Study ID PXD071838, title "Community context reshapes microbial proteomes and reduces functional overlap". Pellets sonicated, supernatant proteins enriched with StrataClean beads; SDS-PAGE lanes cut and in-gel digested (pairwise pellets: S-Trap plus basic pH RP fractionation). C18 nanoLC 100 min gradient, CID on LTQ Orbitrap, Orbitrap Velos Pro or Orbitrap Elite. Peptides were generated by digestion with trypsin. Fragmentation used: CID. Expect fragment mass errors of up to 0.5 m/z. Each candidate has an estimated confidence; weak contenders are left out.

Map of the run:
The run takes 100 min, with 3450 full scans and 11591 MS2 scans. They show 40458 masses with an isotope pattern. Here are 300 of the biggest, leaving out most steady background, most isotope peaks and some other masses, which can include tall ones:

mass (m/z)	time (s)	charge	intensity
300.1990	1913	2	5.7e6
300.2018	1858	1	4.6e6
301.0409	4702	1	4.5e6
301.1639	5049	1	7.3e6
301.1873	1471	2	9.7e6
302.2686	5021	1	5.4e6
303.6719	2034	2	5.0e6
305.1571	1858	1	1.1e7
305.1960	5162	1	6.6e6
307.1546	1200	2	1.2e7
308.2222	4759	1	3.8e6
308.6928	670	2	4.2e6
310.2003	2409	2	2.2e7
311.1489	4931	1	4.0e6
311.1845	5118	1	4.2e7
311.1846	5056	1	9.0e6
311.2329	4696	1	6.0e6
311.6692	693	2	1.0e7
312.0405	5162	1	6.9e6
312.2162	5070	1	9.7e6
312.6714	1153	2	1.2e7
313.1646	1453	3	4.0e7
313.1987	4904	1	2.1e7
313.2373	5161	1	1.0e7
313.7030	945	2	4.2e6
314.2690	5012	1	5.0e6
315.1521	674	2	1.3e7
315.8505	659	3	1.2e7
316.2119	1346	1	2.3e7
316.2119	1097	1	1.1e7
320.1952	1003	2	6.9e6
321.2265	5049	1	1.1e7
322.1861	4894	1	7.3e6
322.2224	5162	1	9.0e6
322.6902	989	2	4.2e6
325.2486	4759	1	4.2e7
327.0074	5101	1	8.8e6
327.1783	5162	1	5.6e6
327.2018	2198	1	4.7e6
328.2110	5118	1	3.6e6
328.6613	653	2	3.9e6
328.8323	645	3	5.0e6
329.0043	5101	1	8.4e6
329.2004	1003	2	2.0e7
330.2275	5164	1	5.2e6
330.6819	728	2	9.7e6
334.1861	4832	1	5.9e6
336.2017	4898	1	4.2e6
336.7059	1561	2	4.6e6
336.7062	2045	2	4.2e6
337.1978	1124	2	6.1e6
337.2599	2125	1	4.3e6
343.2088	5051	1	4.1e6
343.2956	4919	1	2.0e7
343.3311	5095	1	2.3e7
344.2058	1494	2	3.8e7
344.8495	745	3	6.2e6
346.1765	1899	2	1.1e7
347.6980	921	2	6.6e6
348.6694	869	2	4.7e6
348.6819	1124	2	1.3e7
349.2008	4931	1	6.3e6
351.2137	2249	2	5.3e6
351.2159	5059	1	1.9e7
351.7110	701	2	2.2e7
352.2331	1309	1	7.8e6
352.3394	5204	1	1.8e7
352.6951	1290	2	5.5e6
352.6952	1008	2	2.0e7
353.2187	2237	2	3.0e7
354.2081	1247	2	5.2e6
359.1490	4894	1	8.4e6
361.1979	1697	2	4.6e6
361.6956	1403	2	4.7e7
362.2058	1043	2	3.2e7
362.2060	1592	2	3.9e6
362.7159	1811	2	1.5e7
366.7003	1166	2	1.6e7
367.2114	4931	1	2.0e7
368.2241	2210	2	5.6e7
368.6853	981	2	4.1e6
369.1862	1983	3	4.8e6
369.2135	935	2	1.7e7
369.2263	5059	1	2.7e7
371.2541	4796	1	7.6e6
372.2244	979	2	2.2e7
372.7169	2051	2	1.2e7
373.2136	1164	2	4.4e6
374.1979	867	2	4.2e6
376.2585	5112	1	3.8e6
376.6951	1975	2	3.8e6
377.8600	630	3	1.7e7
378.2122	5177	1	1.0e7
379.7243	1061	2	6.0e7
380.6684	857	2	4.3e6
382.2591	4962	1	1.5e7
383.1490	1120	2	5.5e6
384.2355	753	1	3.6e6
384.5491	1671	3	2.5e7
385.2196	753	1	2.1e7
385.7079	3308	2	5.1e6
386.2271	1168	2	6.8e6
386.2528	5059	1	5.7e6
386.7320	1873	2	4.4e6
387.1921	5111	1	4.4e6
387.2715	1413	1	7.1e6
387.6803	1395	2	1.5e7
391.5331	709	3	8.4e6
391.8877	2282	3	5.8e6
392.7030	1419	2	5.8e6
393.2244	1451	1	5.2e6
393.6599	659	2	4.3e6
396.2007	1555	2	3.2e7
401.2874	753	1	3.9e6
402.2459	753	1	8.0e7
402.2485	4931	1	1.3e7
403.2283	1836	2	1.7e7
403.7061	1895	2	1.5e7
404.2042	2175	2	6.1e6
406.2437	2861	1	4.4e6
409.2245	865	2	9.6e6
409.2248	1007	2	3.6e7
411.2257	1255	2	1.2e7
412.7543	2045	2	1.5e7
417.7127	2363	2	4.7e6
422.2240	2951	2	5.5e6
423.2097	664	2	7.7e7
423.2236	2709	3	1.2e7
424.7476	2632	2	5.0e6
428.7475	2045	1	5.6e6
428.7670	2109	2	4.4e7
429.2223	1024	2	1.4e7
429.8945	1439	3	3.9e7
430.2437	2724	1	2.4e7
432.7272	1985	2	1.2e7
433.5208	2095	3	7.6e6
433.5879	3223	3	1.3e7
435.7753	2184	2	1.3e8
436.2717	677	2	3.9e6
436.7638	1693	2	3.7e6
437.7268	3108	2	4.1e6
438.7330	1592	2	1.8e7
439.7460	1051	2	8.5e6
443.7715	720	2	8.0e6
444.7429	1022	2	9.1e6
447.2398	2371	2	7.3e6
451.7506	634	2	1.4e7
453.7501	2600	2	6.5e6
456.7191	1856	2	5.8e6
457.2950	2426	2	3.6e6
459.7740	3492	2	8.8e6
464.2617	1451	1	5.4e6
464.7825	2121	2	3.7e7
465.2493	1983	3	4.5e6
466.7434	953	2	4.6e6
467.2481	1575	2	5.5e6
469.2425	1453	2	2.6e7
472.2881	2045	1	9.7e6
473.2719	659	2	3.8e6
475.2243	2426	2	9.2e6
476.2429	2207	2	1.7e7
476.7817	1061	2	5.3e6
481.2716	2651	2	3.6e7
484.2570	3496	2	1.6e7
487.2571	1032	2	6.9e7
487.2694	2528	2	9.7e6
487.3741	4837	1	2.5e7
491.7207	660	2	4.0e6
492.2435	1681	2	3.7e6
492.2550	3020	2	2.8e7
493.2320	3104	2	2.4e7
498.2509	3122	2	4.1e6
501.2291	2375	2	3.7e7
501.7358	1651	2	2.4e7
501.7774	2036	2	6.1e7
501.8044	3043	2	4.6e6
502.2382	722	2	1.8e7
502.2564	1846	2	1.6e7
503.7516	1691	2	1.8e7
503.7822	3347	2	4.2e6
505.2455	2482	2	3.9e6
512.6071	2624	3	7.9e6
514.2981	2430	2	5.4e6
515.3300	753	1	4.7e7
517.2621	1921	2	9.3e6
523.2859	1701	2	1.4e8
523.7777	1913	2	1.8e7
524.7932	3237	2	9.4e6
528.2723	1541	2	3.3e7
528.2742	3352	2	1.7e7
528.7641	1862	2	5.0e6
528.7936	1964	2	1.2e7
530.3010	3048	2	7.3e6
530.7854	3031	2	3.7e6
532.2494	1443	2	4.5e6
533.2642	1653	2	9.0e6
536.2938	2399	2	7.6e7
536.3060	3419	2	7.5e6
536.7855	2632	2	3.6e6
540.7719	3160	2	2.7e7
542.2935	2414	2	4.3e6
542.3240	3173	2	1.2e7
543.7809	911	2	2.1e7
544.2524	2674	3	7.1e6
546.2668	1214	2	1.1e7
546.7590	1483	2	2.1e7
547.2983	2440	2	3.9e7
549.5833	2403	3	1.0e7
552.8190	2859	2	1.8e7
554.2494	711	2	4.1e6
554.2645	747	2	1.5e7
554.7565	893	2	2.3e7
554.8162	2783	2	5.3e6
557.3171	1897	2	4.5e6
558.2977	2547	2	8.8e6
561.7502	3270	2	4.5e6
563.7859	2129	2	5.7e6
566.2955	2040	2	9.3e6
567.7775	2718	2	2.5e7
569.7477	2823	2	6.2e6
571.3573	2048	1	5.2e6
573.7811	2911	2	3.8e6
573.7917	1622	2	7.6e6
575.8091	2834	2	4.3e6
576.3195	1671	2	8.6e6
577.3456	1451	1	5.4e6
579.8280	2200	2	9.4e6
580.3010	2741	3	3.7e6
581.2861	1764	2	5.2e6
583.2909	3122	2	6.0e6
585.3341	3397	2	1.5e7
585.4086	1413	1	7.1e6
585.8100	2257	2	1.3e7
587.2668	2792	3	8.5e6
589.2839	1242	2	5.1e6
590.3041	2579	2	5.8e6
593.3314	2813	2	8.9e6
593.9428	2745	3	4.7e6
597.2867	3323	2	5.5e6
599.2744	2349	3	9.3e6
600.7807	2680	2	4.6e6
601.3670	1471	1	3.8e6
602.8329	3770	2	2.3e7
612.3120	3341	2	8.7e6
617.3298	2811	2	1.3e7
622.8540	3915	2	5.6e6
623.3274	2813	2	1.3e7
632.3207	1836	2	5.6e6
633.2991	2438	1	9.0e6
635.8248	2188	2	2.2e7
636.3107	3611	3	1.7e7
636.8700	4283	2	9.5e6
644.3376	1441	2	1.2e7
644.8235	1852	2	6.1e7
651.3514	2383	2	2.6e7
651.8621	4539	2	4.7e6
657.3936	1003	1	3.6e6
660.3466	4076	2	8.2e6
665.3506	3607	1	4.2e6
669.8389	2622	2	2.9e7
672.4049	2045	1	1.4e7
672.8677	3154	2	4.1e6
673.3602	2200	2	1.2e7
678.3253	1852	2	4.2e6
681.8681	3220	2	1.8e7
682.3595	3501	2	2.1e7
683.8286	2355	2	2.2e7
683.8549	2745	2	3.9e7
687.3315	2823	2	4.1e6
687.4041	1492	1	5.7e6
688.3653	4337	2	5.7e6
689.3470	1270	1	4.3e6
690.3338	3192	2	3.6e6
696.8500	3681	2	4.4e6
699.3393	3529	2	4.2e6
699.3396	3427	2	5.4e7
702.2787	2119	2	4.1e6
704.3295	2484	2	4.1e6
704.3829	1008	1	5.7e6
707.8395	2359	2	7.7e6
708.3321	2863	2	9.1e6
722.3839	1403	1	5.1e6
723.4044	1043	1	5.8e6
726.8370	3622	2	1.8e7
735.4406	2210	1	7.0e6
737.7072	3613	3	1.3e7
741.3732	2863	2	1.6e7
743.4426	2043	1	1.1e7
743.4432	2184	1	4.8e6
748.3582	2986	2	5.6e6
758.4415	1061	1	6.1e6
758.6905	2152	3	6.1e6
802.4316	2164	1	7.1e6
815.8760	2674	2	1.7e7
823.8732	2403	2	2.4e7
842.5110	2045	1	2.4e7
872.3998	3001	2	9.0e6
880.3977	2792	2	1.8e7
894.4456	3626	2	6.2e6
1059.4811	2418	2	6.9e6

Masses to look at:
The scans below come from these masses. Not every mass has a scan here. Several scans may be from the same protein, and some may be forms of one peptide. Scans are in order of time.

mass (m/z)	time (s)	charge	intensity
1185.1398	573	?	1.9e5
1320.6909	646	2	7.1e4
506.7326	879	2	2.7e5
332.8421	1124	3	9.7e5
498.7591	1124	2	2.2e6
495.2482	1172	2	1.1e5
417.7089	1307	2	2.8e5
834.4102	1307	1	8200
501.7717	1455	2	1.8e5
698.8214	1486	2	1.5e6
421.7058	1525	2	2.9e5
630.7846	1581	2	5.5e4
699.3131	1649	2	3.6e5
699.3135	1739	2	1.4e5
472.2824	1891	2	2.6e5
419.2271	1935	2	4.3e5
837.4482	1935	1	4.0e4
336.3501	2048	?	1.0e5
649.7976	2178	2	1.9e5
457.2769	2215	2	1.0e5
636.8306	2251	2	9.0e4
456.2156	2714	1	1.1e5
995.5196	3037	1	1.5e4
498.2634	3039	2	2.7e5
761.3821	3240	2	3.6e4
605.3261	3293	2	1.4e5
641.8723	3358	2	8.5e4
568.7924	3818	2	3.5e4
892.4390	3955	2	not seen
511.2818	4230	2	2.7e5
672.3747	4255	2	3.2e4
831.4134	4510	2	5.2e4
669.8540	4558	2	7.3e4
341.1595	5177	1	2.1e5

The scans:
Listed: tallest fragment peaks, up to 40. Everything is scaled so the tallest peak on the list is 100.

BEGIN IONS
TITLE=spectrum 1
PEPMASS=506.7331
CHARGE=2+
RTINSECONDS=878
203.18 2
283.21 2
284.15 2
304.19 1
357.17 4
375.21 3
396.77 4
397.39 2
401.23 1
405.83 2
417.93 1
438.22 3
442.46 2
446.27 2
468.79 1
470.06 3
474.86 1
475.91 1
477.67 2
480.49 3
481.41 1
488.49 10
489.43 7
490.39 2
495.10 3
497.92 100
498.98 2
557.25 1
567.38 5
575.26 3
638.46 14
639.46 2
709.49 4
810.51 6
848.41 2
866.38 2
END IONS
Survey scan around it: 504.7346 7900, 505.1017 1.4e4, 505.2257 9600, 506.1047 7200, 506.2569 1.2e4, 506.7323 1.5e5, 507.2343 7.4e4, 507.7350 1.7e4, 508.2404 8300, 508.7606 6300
Identified fragments:
438.22	y3
567.38	y4
638.46	y5
709.49	y6
810.51	y7
405.83	y7^2+
203.18	b2
375.21	b4
446.27	b5
575.26	b6
866.38	b8
396.77	y7-18^2+
357.17	b4-18
497.92	precursor-18^2+
639.46	y5 M+1
Rank 1: SDTAAEYQK (confidence 99%)

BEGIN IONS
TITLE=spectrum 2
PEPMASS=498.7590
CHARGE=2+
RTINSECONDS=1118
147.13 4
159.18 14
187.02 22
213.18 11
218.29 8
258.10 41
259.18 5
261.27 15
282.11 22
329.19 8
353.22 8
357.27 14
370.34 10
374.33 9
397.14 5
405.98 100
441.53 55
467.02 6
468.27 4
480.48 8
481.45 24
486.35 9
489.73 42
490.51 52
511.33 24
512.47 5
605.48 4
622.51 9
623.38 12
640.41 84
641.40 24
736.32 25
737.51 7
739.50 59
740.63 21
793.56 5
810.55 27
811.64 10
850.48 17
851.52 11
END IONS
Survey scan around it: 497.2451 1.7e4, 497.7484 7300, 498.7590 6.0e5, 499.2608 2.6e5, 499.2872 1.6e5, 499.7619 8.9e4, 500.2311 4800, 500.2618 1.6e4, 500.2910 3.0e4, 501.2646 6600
Identified fragments:
147.13	y1
261.27	y2
374.33	y3
511.33	y4
640.41	y5
739.50	y6
370.34	y6^2+
810.55	y7
405.98	y7^2+
441.53	y8^2+
187.02	b2
258.10	b3
357.27	b4
486.35	b5
623.38	b6
736.32	b7
850.48	b8
793.56	y7-17
605.48	b6-18
159.18	a2
489.73	precursor-18^2+
512.47	y4 M+1
641.40	y5 M+1
737.51	b7 M+1
740.63	y6 M+1
811.64	y7 M+1
851.52	b8 M+1
Rank 1: DAAVEHLNK (confidence 99%)

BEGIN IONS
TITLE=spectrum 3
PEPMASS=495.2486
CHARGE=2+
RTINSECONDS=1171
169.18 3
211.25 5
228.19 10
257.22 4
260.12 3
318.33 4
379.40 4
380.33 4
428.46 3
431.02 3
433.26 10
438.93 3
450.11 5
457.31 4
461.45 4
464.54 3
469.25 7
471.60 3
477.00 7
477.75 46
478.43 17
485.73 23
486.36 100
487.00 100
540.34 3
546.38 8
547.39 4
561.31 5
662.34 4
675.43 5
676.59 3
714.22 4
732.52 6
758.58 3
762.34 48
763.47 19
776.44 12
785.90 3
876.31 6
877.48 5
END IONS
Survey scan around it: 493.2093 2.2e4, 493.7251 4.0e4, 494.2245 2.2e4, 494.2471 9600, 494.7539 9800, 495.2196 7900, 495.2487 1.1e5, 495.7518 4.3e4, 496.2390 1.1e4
Identified fragments:
318.33	y3
433.26	y4
546.38	y5
675.43	y6
762.34	y7
438.93	y8^2+
228.19	b2
211.25	b2-17
540.34	b5-17
486.36	precursor-18^2+
547.39	y5 M+1
763.47	y7 M+1
Rank 1: INSELDNGK (confidence 99%)

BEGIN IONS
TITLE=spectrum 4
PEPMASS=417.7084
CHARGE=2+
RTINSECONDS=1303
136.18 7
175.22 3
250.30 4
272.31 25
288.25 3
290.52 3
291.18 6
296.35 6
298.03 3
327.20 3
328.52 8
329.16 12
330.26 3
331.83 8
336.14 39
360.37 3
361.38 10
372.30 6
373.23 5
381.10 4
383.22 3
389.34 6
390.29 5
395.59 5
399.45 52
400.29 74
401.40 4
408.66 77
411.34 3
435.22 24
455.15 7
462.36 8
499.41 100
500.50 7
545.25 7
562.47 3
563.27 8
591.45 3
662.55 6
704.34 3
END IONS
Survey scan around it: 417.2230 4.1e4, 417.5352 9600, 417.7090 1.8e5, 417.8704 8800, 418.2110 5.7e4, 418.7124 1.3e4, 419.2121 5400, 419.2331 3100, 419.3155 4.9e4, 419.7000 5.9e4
Identified fragments:
175.22	y1
272.31	y2
400.29	y3
499.41	y4
250.30	y4^2+
662.55	y5
331.83	y5^2+
360.37	y6^2+
336.14	b3
435.22	b4
563.27	b5
383.22	y3-17
545.25	b5-18
408.66	precursor-18^2+
136.18	imm. Y
401.40	y3 M+1
500.50	y4 M+1
Rank 1: DGYVQPR (confidence 99%)

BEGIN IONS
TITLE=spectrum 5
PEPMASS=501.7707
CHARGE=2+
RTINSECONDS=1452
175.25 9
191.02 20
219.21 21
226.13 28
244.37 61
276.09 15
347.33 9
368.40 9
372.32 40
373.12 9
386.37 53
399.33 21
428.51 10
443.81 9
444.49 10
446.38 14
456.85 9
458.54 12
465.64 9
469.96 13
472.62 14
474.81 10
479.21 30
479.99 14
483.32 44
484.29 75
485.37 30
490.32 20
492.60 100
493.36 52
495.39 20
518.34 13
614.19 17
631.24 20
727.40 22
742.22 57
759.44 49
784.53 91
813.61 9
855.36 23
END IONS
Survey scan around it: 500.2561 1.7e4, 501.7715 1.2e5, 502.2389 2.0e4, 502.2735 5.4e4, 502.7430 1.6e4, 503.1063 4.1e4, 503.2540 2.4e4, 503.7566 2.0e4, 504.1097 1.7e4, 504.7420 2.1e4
Identified fragments:
244.37	y2
372.32	y3
727.40	y6
784.53	y7
855.36	y8
428.51	y8^2+
219.21	b2
276.09	b3
518.34	b5
631.24	b6
759.44	b7
226.13	y2-18
191.02	a2
492.60	precursor-18^2+
373.12	y3 M+1
Rank 1: FAGNQIQPK (confidence 99%)

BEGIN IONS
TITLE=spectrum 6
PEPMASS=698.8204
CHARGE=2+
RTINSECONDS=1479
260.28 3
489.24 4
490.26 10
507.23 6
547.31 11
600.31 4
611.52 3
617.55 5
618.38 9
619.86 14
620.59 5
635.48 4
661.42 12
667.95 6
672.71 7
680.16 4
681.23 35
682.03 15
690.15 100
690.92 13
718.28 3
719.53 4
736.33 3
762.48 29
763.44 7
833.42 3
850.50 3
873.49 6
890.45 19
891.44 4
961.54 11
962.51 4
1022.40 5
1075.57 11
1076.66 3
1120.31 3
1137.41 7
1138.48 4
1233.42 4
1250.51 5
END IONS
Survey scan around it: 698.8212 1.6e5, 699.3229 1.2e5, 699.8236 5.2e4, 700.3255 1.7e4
Identified fragments:
260.28	y2
547.31	y5
661.42	y6
762.48	y7
890.45	y8
961.54	y9
1075.57	y10
619.86	y11^2+
507.23	b5
736.33	b7
850.50	b8
1022.40	b10
1137.41	b11
1250.51	b12
873.49	y8-17
489.24	b5-18
618.38	b6-17
718.28	b7-18
833.42	b8-17
490.26	y4 or b5-17
690.15	precursor-18^2+
763.44	y7 M+1
891.44	y8 M+1
962.51	y9 M+1
1076.66	y10 M+1
1138.48	b11 M+1
Rank 1: GTYNAQTNGDDLK (confidence 99%)

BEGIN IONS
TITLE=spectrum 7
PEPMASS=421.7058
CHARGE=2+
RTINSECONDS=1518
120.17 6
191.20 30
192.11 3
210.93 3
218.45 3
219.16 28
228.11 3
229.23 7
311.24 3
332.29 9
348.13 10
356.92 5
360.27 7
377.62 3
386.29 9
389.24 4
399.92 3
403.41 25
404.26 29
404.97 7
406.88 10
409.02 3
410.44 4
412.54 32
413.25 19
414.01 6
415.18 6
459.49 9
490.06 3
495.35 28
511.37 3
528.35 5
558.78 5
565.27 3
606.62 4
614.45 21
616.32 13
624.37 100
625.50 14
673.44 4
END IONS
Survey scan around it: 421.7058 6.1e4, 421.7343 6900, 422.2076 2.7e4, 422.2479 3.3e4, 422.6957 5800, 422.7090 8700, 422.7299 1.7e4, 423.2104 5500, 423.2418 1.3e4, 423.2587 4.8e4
Identified fragments:
332.29	y3
495.35	y4
624.37	y5
386.29	y6^2+
219.16	b2
348.13	b3
511.37	b4
191.20	a2
412.54	precursor-18^2+
120.17	imm. F
625.50	y5 M+1
Rank 1: AFEYANK (confidence 95%)

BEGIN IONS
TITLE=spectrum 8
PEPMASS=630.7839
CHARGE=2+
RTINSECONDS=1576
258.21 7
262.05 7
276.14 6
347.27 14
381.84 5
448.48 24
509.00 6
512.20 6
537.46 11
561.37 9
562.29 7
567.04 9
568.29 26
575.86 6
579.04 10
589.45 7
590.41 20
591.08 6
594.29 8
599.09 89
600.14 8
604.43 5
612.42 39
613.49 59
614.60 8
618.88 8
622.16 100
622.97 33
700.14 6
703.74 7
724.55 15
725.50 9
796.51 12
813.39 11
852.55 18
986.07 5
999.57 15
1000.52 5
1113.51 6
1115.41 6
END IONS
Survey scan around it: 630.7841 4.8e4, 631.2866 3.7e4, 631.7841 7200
Identified fragments:
276.14	y2
347.27	y3
448.48	y4
561.37	y5
724.55	y6
852.55	y7
999.57	y8
1113.51	y9
262.05	b2
537.46	b4
813.39	b6
258.21	y2-18
622.16	precursor-18^2+
725.50	y6 M+1
1000.52	y8 M+1
Rank 1: M(ox)NM(ox)QYLTAEK (confidence 99%)

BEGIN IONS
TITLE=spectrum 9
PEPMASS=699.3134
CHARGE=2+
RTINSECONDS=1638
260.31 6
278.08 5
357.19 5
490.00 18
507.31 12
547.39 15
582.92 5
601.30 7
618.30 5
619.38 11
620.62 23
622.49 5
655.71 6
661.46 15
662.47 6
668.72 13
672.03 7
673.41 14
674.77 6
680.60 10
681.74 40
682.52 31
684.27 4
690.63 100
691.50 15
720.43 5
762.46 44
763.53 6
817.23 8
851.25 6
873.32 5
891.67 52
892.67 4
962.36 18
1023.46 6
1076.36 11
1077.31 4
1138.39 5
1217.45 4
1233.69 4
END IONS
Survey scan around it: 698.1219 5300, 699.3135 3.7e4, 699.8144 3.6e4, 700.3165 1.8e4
Compared with scan 6, the neutral mass is about 0.99 Da heavier. The peaks in common include that scan's b5, y2, y5, y6 and y7.
Identified fragments:
260.31	y2
547.39	y5
661.46	y6
762.46	y7
891.67	y8
962.36	y9
620.62	y11^2+
507.31	b5
1023.46	b10
1138.39	b11
618.30	b6-18
619.38	b6-17
720.43	b7-17
1233.69	b12-18
690.63	precursor-18^2+
662.47	y6 M+1
763.53	y7 M+1
892.67	y8 M+1
Rank 1: GTYNAQ(deam)TNGDDLK (confidence 95%)

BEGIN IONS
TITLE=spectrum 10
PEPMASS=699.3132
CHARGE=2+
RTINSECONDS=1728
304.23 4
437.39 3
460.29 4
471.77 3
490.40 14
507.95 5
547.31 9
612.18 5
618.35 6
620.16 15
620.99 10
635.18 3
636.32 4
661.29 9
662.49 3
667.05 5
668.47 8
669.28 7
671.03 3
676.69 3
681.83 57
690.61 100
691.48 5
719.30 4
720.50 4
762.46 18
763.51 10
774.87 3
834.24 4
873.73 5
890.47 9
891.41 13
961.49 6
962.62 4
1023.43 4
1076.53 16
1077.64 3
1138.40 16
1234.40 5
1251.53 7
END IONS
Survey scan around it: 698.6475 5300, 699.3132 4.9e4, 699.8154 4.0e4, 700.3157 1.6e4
The same precursor as scan 9, but 2 min later. A modification may sit on another residue here, which would move the fragments between the two sites. Shared peaks include that scan's b10, b11, y5, y6, y7 and y11^2+.
Identified fragments:
490.40	y4
547.31	y5
661.29	y6
762.46	y7
890.47	y8
961.49	y9
1076.53	y10
620.16	y11^2+
671.03	y12^2+
636.32	b6
1023.43	b10
1138.40	b11
1251.53	b12
304.23	b3-18
618.35	b6-18
719.30	b7-18
891.41	b9-17
690.61	precursor-18^2+
763.51	y7 M+1
962.62	y9 M+1
1077.64	y10 M+1
Rank 1: GTYN(deam)AQTNGDDLK (confidence 95%)

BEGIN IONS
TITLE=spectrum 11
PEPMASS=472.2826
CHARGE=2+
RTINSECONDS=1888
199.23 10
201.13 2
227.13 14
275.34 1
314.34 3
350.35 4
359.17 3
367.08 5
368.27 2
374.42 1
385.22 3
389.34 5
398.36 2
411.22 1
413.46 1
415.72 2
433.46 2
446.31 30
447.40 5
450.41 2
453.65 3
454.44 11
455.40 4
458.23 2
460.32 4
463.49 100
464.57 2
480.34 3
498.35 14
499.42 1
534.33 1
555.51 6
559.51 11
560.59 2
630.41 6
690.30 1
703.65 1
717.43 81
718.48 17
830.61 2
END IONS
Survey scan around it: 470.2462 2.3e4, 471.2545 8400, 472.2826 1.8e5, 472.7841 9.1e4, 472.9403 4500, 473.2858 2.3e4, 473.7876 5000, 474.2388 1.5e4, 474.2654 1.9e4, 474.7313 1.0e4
Identified fragments:
389.34	y3
446.31	y4
559.51	y5
630.41	y6
717.43	y7
359.17	y7^2+
227.13	b2
314.34	b3
385.22	b4
498.35	b5
555.51	b6
350.35	y7-18^2+
480.34	b5-18
199.23	a2
463.49	precursor-18^2+
447.40	y4 M+1
499.42	b5 M+1
560.59	y5 M+1
718.48	y7 M+1
Rank 1: ILSALGNQK (confidence 99%)

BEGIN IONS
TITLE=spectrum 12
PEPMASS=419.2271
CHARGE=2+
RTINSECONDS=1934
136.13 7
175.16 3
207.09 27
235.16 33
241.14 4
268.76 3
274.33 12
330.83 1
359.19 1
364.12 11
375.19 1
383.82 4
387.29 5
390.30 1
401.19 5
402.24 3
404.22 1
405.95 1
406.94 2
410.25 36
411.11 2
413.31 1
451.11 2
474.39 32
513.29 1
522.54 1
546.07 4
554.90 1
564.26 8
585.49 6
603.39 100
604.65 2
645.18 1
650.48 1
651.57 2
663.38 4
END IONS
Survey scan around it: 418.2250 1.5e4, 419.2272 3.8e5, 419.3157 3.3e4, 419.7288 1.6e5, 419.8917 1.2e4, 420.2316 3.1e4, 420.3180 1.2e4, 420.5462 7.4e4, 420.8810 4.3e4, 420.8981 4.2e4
Identified fragments:
175.16	y1
274.33	y2
387.29	y3
474.39	y4
603.39	y5
383.82	y6^2+
235.16	b2
364.12	b3
451.11	b4
564.26	b5
663.38	b6
585.49	y5-18
207.09	a2
410.25	precursor-18^2+
136.13	imm. Y
Rank 1: AYESLVR (confidence 99%)

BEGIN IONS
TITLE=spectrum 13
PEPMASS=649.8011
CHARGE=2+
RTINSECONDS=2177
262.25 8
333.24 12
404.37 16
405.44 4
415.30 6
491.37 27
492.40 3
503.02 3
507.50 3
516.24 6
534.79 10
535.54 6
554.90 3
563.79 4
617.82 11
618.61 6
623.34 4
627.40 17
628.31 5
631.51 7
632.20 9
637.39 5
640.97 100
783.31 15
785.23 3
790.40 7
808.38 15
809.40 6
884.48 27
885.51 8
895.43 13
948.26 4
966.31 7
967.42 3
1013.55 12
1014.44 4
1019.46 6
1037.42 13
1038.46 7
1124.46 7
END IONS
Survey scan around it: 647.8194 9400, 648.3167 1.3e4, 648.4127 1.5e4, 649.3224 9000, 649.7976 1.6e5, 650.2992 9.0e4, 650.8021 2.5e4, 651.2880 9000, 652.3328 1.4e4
Identified fragments:
262.25	y2
333.24	y3
404.37	y4
491.37	y5
783.31	y7
884.48	y8
1013.55	y9
507.50	y9^2+
563.79	y10^2+
415.30	b4
516.24	b5
808.38	b7
895.43	b8
966.31	b9
1037.42	b10
1124.46	b11
637.39	y6-17
627.40	b6-18
790.40	b7-18
1019.46	b10-18
640.97	precursor-18^2+
405.44	y4 M+1
492.40	y5 M+1
628.31	b6-18 M+1
809.40	b7 M+1
885.51	y8 M+1
967.42	b9 M+1
1014.44	y9 M+1
1038.46	b10 M+1
Rank 1: GDIETEYSAASR (confidence 90%)

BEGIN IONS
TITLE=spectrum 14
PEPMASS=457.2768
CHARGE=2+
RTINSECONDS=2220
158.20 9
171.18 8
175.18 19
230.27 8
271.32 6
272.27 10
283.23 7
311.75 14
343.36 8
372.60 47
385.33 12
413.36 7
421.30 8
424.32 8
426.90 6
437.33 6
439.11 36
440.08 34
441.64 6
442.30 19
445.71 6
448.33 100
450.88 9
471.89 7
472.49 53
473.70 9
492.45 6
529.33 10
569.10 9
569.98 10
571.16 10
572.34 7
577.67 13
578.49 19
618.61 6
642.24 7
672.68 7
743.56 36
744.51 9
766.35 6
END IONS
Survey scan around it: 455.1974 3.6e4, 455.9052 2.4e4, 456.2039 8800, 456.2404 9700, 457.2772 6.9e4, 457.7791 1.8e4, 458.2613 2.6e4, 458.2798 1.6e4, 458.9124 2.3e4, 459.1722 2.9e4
Identified fragments:
175.18	y1
472.49	y4
743.56	y7
372.60	y7^2+
171.18	b2
442.30	b5
158.20	y1-17
271.32	y2-17
424.32	b5-18
385.33	y3 or b4
529.33	y5 or b6
448.33	precursor-18^2+
744.51	y7 M+1
Rank 1: AVLTGSPIR (confidence 98%)

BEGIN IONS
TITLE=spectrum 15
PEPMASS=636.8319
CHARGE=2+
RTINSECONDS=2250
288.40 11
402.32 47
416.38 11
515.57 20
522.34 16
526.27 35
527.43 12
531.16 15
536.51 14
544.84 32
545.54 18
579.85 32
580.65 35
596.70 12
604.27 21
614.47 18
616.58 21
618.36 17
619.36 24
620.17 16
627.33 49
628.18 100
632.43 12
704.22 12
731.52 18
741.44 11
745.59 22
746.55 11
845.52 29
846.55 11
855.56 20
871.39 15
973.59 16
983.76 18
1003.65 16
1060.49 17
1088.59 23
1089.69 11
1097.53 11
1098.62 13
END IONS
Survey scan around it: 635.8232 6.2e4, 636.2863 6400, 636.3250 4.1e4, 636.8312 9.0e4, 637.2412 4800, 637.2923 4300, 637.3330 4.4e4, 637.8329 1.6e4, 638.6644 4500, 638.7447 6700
Identified fragments:
288.40	y2
402.32	y3
616.58	y5
731.52	y6
845.52	y7
973.59	y8
1088.59	y9
544.84	y9^2+
580.65	y10^2+
871.39	b8
1098.62	b10
741.44	b7-17
628.18	precursor-18^2+
846.55	y7 M+1
1089.69	y9 M+1
Rank 1: IADQNDTINIR (confidence 99%)

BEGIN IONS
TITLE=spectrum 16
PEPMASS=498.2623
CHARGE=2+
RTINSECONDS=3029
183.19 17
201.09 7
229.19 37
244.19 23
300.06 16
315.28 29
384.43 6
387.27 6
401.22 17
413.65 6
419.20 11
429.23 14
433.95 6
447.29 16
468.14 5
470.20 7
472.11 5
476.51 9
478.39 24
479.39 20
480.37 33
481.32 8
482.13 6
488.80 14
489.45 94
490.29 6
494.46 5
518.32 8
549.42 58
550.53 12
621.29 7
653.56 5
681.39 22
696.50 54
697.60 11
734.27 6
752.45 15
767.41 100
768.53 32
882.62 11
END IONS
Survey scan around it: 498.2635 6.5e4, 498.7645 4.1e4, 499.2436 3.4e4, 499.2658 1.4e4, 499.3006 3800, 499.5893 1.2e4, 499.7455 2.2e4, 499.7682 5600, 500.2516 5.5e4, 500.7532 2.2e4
Identified fragments:
244.19	y2
315.28	y3
478.39	y4
549.42	y5
696.50	y6
767.41	y7
384.43	y7^2+
882.62	y8
229.19	b2
447.29	b4
518.32	b5
681.39	b6
752.45	b7
429.23	b4-18
734.27	b7-18
201.09	a2
489.45	precursor-18^2+
550.53	y5 M+1
697.60	y6 M+1
768.53	y7 M+1
Rank 1: LDAFAYAPK (confidence 99%)

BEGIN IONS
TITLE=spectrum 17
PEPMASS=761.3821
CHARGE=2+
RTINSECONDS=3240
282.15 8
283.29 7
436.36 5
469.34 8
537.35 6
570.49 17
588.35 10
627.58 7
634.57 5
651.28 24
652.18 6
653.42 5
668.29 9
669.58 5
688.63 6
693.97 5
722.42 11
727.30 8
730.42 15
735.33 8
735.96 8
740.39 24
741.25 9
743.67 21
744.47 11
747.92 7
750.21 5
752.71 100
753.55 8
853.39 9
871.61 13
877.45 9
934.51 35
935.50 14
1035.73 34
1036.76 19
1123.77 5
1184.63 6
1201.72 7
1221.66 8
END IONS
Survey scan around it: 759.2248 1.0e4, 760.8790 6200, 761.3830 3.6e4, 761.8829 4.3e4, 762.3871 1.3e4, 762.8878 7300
Identified fragments:
436.36	y4
537.35	y5
651.28	y6
877.45	y8
934.51	y9
1035.73	y10
1221.66	y11
588.35	b6
871.61	b9
1201.72	b12
469.34	b5-18
570.49	b6-18
740.39	b8-18
853.39	b9-18
1184.63	b12-17
730.42	a8
752.71	precursor-18^2+
652.18	y6 M+1
741.25	b8-18 M+1
935.50	y9 M+1
1036.76	y10 M+1
Rank 1: AGATWTGIINTDSSK (confidence 99%)

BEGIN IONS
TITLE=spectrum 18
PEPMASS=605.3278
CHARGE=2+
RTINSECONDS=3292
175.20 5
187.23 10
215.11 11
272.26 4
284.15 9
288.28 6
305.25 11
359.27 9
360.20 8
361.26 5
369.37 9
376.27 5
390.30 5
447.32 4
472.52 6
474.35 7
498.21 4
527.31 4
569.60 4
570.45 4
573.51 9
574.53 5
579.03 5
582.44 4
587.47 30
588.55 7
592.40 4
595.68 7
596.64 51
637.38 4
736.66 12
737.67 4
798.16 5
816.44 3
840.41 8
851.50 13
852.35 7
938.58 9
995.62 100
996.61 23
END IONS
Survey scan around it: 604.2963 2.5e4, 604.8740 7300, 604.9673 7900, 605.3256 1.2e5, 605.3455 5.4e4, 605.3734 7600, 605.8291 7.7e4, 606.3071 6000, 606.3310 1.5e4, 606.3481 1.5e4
Identified fragments:
175.20	y1
288.28	y2
472.52	y4
573.51	y5
736.66	y6
938.58	y8
995.62	y9
215.11	b2
272.26	b3
474.35	b5
637.38	b6
187.23	a2
359.27	b4 or y3
851.50	y7 or b8
596.64	precursor-18^2+
737.67	y6 M+1
996.61	y9 M+1
Rank 1: TLGSDYTLALR (confidence 99%)

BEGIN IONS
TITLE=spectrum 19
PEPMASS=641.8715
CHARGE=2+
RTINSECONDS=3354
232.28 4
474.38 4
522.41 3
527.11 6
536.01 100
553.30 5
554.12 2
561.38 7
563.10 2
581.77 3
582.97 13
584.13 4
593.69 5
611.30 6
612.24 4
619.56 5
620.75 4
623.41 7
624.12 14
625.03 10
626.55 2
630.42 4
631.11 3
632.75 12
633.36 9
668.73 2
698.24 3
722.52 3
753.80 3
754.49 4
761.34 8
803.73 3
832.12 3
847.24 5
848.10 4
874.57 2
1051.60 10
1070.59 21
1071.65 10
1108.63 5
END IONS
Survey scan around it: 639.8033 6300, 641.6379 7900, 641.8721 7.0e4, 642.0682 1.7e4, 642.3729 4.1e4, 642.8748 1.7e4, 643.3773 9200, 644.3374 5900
Identified fragments:
232.28	y2
474.38	y4
561.38	y5
761.34	y7
874.57	y8
1070.59	y10
536.01	y10^2+
522.41	b5
722.52	b7
1051.60	b10
1108.63	b11
632.75	precursor-18^2+
1071.65	y10 M+1
Rank 1: IVPVLAESELGR (confidence 99%)

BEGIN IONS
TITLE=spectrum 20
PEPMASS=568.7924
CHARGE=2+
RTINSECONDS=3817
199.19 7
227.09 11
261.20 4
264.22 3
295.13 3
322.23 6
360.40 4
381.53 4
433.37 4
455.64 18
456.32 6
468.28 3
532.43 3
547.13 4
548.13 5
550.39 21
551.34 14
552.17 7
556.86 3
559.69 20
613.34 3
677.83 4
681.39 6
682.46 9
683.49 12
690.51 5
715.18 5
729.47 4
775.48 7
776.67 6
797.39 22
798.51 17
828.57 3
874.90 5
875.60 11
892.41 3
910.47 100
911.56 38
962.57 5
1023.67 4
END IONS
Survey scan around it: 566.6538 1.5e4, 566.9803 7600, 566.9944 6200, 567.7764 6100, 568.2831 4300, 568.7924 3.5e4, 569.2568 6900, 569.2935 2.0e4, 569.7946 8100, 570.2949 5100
Identified fragments:
682.46	y5
797.39	y6
910.47	y7
455.64	y7^2+
1023.67	y8
227.09	b2
962.57	b8
550.39	y4-18
892.41	y7-18
199.19	a2
559.69	precursor-18^2+
911.56	y7 M+1
Rank 1: ILIDNDMFR (confidence 99%)

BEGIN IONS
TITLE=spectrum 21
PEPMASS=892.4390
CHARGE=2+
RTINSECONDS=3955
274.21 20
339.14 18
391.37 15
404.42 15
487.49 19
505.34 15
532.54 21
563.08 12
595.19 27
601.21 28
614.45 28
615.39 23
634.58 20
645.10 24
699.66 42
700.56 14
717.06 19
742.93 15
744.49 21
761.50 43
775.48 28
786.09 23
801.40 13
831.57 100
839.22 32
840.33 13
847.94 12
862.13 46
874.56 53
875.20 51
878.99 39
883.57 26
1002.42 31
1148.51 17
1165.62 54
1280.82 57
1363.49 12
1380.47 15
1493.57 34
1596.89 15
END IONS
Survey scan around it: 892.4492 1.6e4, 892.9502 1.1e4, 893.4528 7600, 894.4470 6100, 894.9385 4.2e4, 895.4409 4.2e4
Identified fragments:
404.42	y4
532.54	y5
775.48	y7
1002.42	y9
1165.62	y10
1280.82	y11
391.37	b4
1380.47	b12
1493.57	b13
1148.51	y10-17
601.21	b6-18
274.21	b3-18 or y3-17
883.57	precursor-18^2+
Rank 1: GFSVIDYNINEQLGSK (confidence 90%)

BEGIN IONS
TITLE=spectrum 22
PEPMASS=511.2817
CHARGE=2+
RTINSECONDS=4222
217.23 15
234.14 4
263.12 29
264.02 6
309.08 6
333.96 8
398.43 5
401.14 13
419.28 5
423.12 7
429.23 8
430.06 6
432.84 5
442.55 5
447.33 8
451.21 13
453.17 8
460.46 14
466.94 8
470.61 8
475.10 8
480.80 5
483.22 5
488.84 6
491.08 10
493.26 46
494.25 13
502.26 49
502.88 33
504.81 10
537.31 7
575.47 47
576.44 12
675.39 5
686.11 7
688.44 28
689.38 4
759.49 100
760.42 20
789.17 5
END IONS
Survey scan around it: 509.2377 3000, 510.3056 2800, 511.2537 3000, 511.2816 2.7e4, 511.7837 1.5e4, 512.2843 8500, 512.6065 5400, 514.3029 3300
Identified fragments:
234.14	y2
460.46	y4
575.47	y5
688.44	y6
759.49	y7
263.12	b2
447.33	b4
675.39	b6
217.23	y2-17
429.23	b4-18
419.28	a4
502.26	precursor-18^2+
576.44	y5 M+1
689.38	y6 M+1
760.42	y7 M+1
Rank 1: FDAIDLLSK (confidence 99%)

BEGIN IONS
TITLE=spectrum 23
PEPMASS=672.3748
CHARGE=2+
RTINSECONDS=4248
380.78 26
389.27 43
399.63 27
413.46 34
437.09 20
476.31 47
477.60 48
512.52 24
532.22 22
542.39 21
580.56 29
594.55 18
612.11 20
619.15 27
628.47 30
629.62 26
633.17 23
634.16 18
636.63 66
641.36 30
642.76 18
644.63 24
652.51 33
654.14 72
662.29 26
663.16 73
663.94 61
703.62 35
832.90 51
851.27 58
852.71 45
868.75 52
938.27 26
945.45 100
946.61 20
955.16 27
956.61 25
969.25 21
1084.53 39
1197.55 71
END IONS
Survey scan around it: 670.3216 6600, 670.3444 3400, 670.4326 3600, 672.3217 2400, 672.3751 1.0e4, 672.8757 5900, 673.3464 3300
Identified fragments:
389.27	y3
476.31	y4
703.62	y6
945.45	y8
512.52	b5
641.36	b6
868.75	b8
1084.53	b10
1197.55	b11
663.16	precursor-18^2+
946.61	y8 M+1
Rank 1: GDLILENLSEIK (confidence 99%)

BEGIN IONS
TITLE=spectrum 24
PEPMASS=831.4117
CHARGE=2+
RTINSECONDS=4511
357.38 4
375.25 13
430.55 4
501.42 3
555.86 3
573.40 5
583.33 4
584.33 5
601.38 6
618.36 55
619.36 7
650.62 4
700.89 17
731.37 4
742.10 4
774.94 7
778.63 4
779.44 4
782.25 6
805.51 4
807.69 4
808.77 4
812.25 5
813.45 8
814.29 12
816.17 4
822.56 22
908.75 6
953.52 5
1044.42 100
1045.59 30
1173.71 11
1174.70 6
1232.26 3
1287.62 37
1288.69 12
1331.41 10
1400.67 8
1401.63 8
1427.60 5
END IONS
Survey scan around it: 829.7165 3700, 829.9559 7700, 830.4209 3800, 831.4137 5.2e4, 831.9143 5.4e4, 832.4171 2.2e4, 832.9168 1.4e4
Identified fragments:
430.55	y4
731.37	y6
1044.42	y9
1173.71	y10
1287.62	y11
1400.67	y12
700.89	y12^2+
375.25	b3
618.36	b5
1331.41	b11
814.29	y7-18
357.38	b3-18
601.38	b5-17
812.25	b7-18
813.45	b7-17
1427.60	b12-17
822.56	precursor-18^2+
619.36	b5 M+1
1045.59	y9 M+1
1174.70	y10 M+1
1288.69	y11 M+1
1401.63	y12 M+1
Rank 1: NFLNEPDTWDVLAK (confidence 99%)

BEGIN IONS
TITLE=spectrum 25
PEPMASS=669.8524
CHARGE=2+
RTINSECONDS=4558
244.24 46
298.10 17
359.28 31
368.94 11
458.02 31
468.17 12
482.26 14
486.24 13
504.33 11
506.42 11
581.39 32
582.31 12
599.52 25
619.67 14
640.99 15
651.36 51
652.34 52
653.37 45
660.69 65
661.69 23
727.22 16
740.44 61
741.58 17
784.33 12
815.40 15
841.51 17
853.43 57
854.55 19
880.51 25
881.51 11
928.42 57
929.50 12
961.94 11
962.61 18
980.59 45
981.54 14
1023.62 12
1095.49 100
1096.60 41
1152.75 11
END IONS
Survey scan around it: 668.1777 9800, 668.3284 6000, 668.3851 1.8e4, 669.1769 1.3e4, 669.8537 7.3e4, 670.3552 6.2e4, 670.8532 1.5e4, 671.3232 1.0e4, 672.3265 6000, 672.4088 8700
Identified fragments:
244.24	y2
359.28	y3
506.42	y4
740.44	y6
853.43	y7
1023.62	y9
1152.75	y10
486.24	b5
599.52	b6
980.59	b9
1095.49	b10
298.10	b3-18
468.17	b5-18
581.39	b6-18
815.40	b8-18
962.61	b9-18
660.69	precursor-18^2+
582.31	b6-18 M+1
741.58	y6 M+1
854.55	y7 M+1
981.54	b9 M+1
1096.60	b10 M+1
Rank 1: VSEGLLSFFDPK (confidence 99%)

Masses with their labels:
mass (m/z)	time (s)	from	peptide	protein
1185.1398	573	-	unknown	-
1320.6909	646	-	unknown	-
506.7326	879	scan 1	SDTAAEYQK	Beta-xylanase (A0A1M5WE47)
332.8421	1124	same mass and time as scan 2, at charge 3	DAAVEHLNK	Oligopeptide transport system substrate-binding protein (A0A1M5QH46)
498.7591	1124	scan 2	DAAVEHLNK	Oligopeptide transport system substrate-binding protein (A0A1M5QH46)
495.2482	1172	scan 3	INSELDNGK	Sucrose phosphorylase (A0A1M5Z0U6)
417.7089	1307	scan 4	DGYVQPR	Sucrose phosphorylase (A0A1M5Z0U6)
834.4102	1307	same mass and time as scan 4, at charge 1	DGYVQPR	Sucrose phosphorylase (A0A1M5Z0U6)
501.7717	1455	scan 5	FAGNQIQPK	DUF4132 domain-containing protein (A0A1M5ZTS7)
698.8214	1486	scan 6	GTYNAQTNGDDLK	Oligopeptide transport system substrate-binding protein (A0A1M5QH46)
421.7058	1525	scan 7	AFEYANK	Beta-xylanase (A0A1M5WE47)
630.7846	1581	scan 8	M(ox)NM(ox)QYLTAEK	Sucrose phosphorylase (A0A1M5Z0U6)
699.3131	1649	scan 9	GTYNAQ(deam)TNGDDLK	Oligopeptide transport system substrate-binding protein (A0A1M5QH46)
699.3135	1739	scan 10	GTYN(deam)AQTNGDDLK	Oligopeptide transport system substrate-binding protein (A0A1M5QH46)
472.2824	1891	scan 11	ILSALGNQK	DUF4132 domain-containing protein (A0A1M5ZTS7)
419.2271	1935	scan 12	AYESLVR	Beta-xylanase (A0A1M5WE47)
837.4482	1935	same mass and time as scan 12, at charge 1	AYESLVR	Beta-xylanase (A0A1M5WE47)
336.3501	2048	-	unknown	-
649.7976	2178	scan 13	GDIETEYSAASR	DUF4132 domain-containing protein (A0A1M5ZTS7)
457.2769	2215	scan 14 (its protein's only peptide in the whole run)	AVLTGSPIR	murG (rests on one peptide)
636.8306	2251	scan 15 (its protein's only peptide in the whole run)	IADQNDTINIR	Alpha-D-xyloside xylohydrolase (A0A1M5WB85) (rests on one peptide)
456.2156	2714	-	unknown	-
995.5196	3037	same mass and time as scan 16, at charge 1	LDAFAYAPK	Sucrose phosphorylase (A0A1M5Z0U6)
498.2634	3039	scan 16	LDAFAYAPK	Sucrose phosphorylase (A0A1M5Z0U6)
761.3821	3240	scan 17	AGATWTGIINTDSSK	DUF4132 domain-containing protein (A0A1M5ZTS7)
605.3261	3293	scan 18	TLGSDYTLALR	DUF4132 domain-containing protein (A0A1M5ZTS7)
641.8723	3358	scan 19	IVPVLAESELGR	DUF4132 domain-containing protein (A0A1M5ZTS7)
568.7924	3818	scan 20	ILIDNDMFR	DUF4132 domain-containing protein (A0A1M5ZTS7)
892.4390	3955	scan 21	GFSVIDYNINEQLGSK	Sucrose phosphorylase (A0A1M5Z0U6)
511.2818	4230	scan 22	FDAIDLLSK	Sucrose phosphorylase (A0A1M5Z0U6)
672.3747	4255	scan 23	GDLILENLSEIK	Beta-xylanase (A0A1M5WE47)
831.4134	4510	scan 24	NFLNEPDTWDVLAK	Sucrose phosphorylase (A0A1M5Z0U6)
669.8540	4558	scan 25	VSEGLLSFFDPK	DUF4132 domain-containing protein (A0A1M5ZTS7)
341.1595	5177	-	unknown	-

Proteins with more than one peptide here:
- Scans 1, 7, 12 and 23: 4 peptides of Beta-xylanase (SAMN02745229_01027, A0A1M5WE47, Butyrivibrio fibrisolvens). These scans cover residues 195-201, 653-659, 678-689 and 737-745 of its 809 residues.
- Scans 2, 6, 9 and 10: 2 peptides of Oligopeptide transport system substrate-binding protein (SAMN02745229_00303, A0A1M5QH46, Butyrivibrio fibrisolvens). These scans cover residues 532-544 and 620-628 of its 743 residues.
- Scans 3, 4, 8, 16, 21, 22 and 24: 7 peptides of Sucrose phosphorylase (SAMN02745229_01878, A0A1M5Z0U6, Butyrivibrio fibrisolvens). These scans cover residues 56-71, 132-138, 180-198, 203-211, 272-280 and 286-299 of its 554 residues.
- Scans 5, 11, 13, 17, 18, 19, 20 and 25: 8 peptides of DUF4132 domain-containing protein (SAMN02745229_02635, A0A1M5ZTS7, Butyrivibrio fibrisolvens). These scans cover residues 246-254, 261-275, 775-785, 1028-1051, 1065-1073, 1324-1335 and 1504-1512 of its 1716 residues.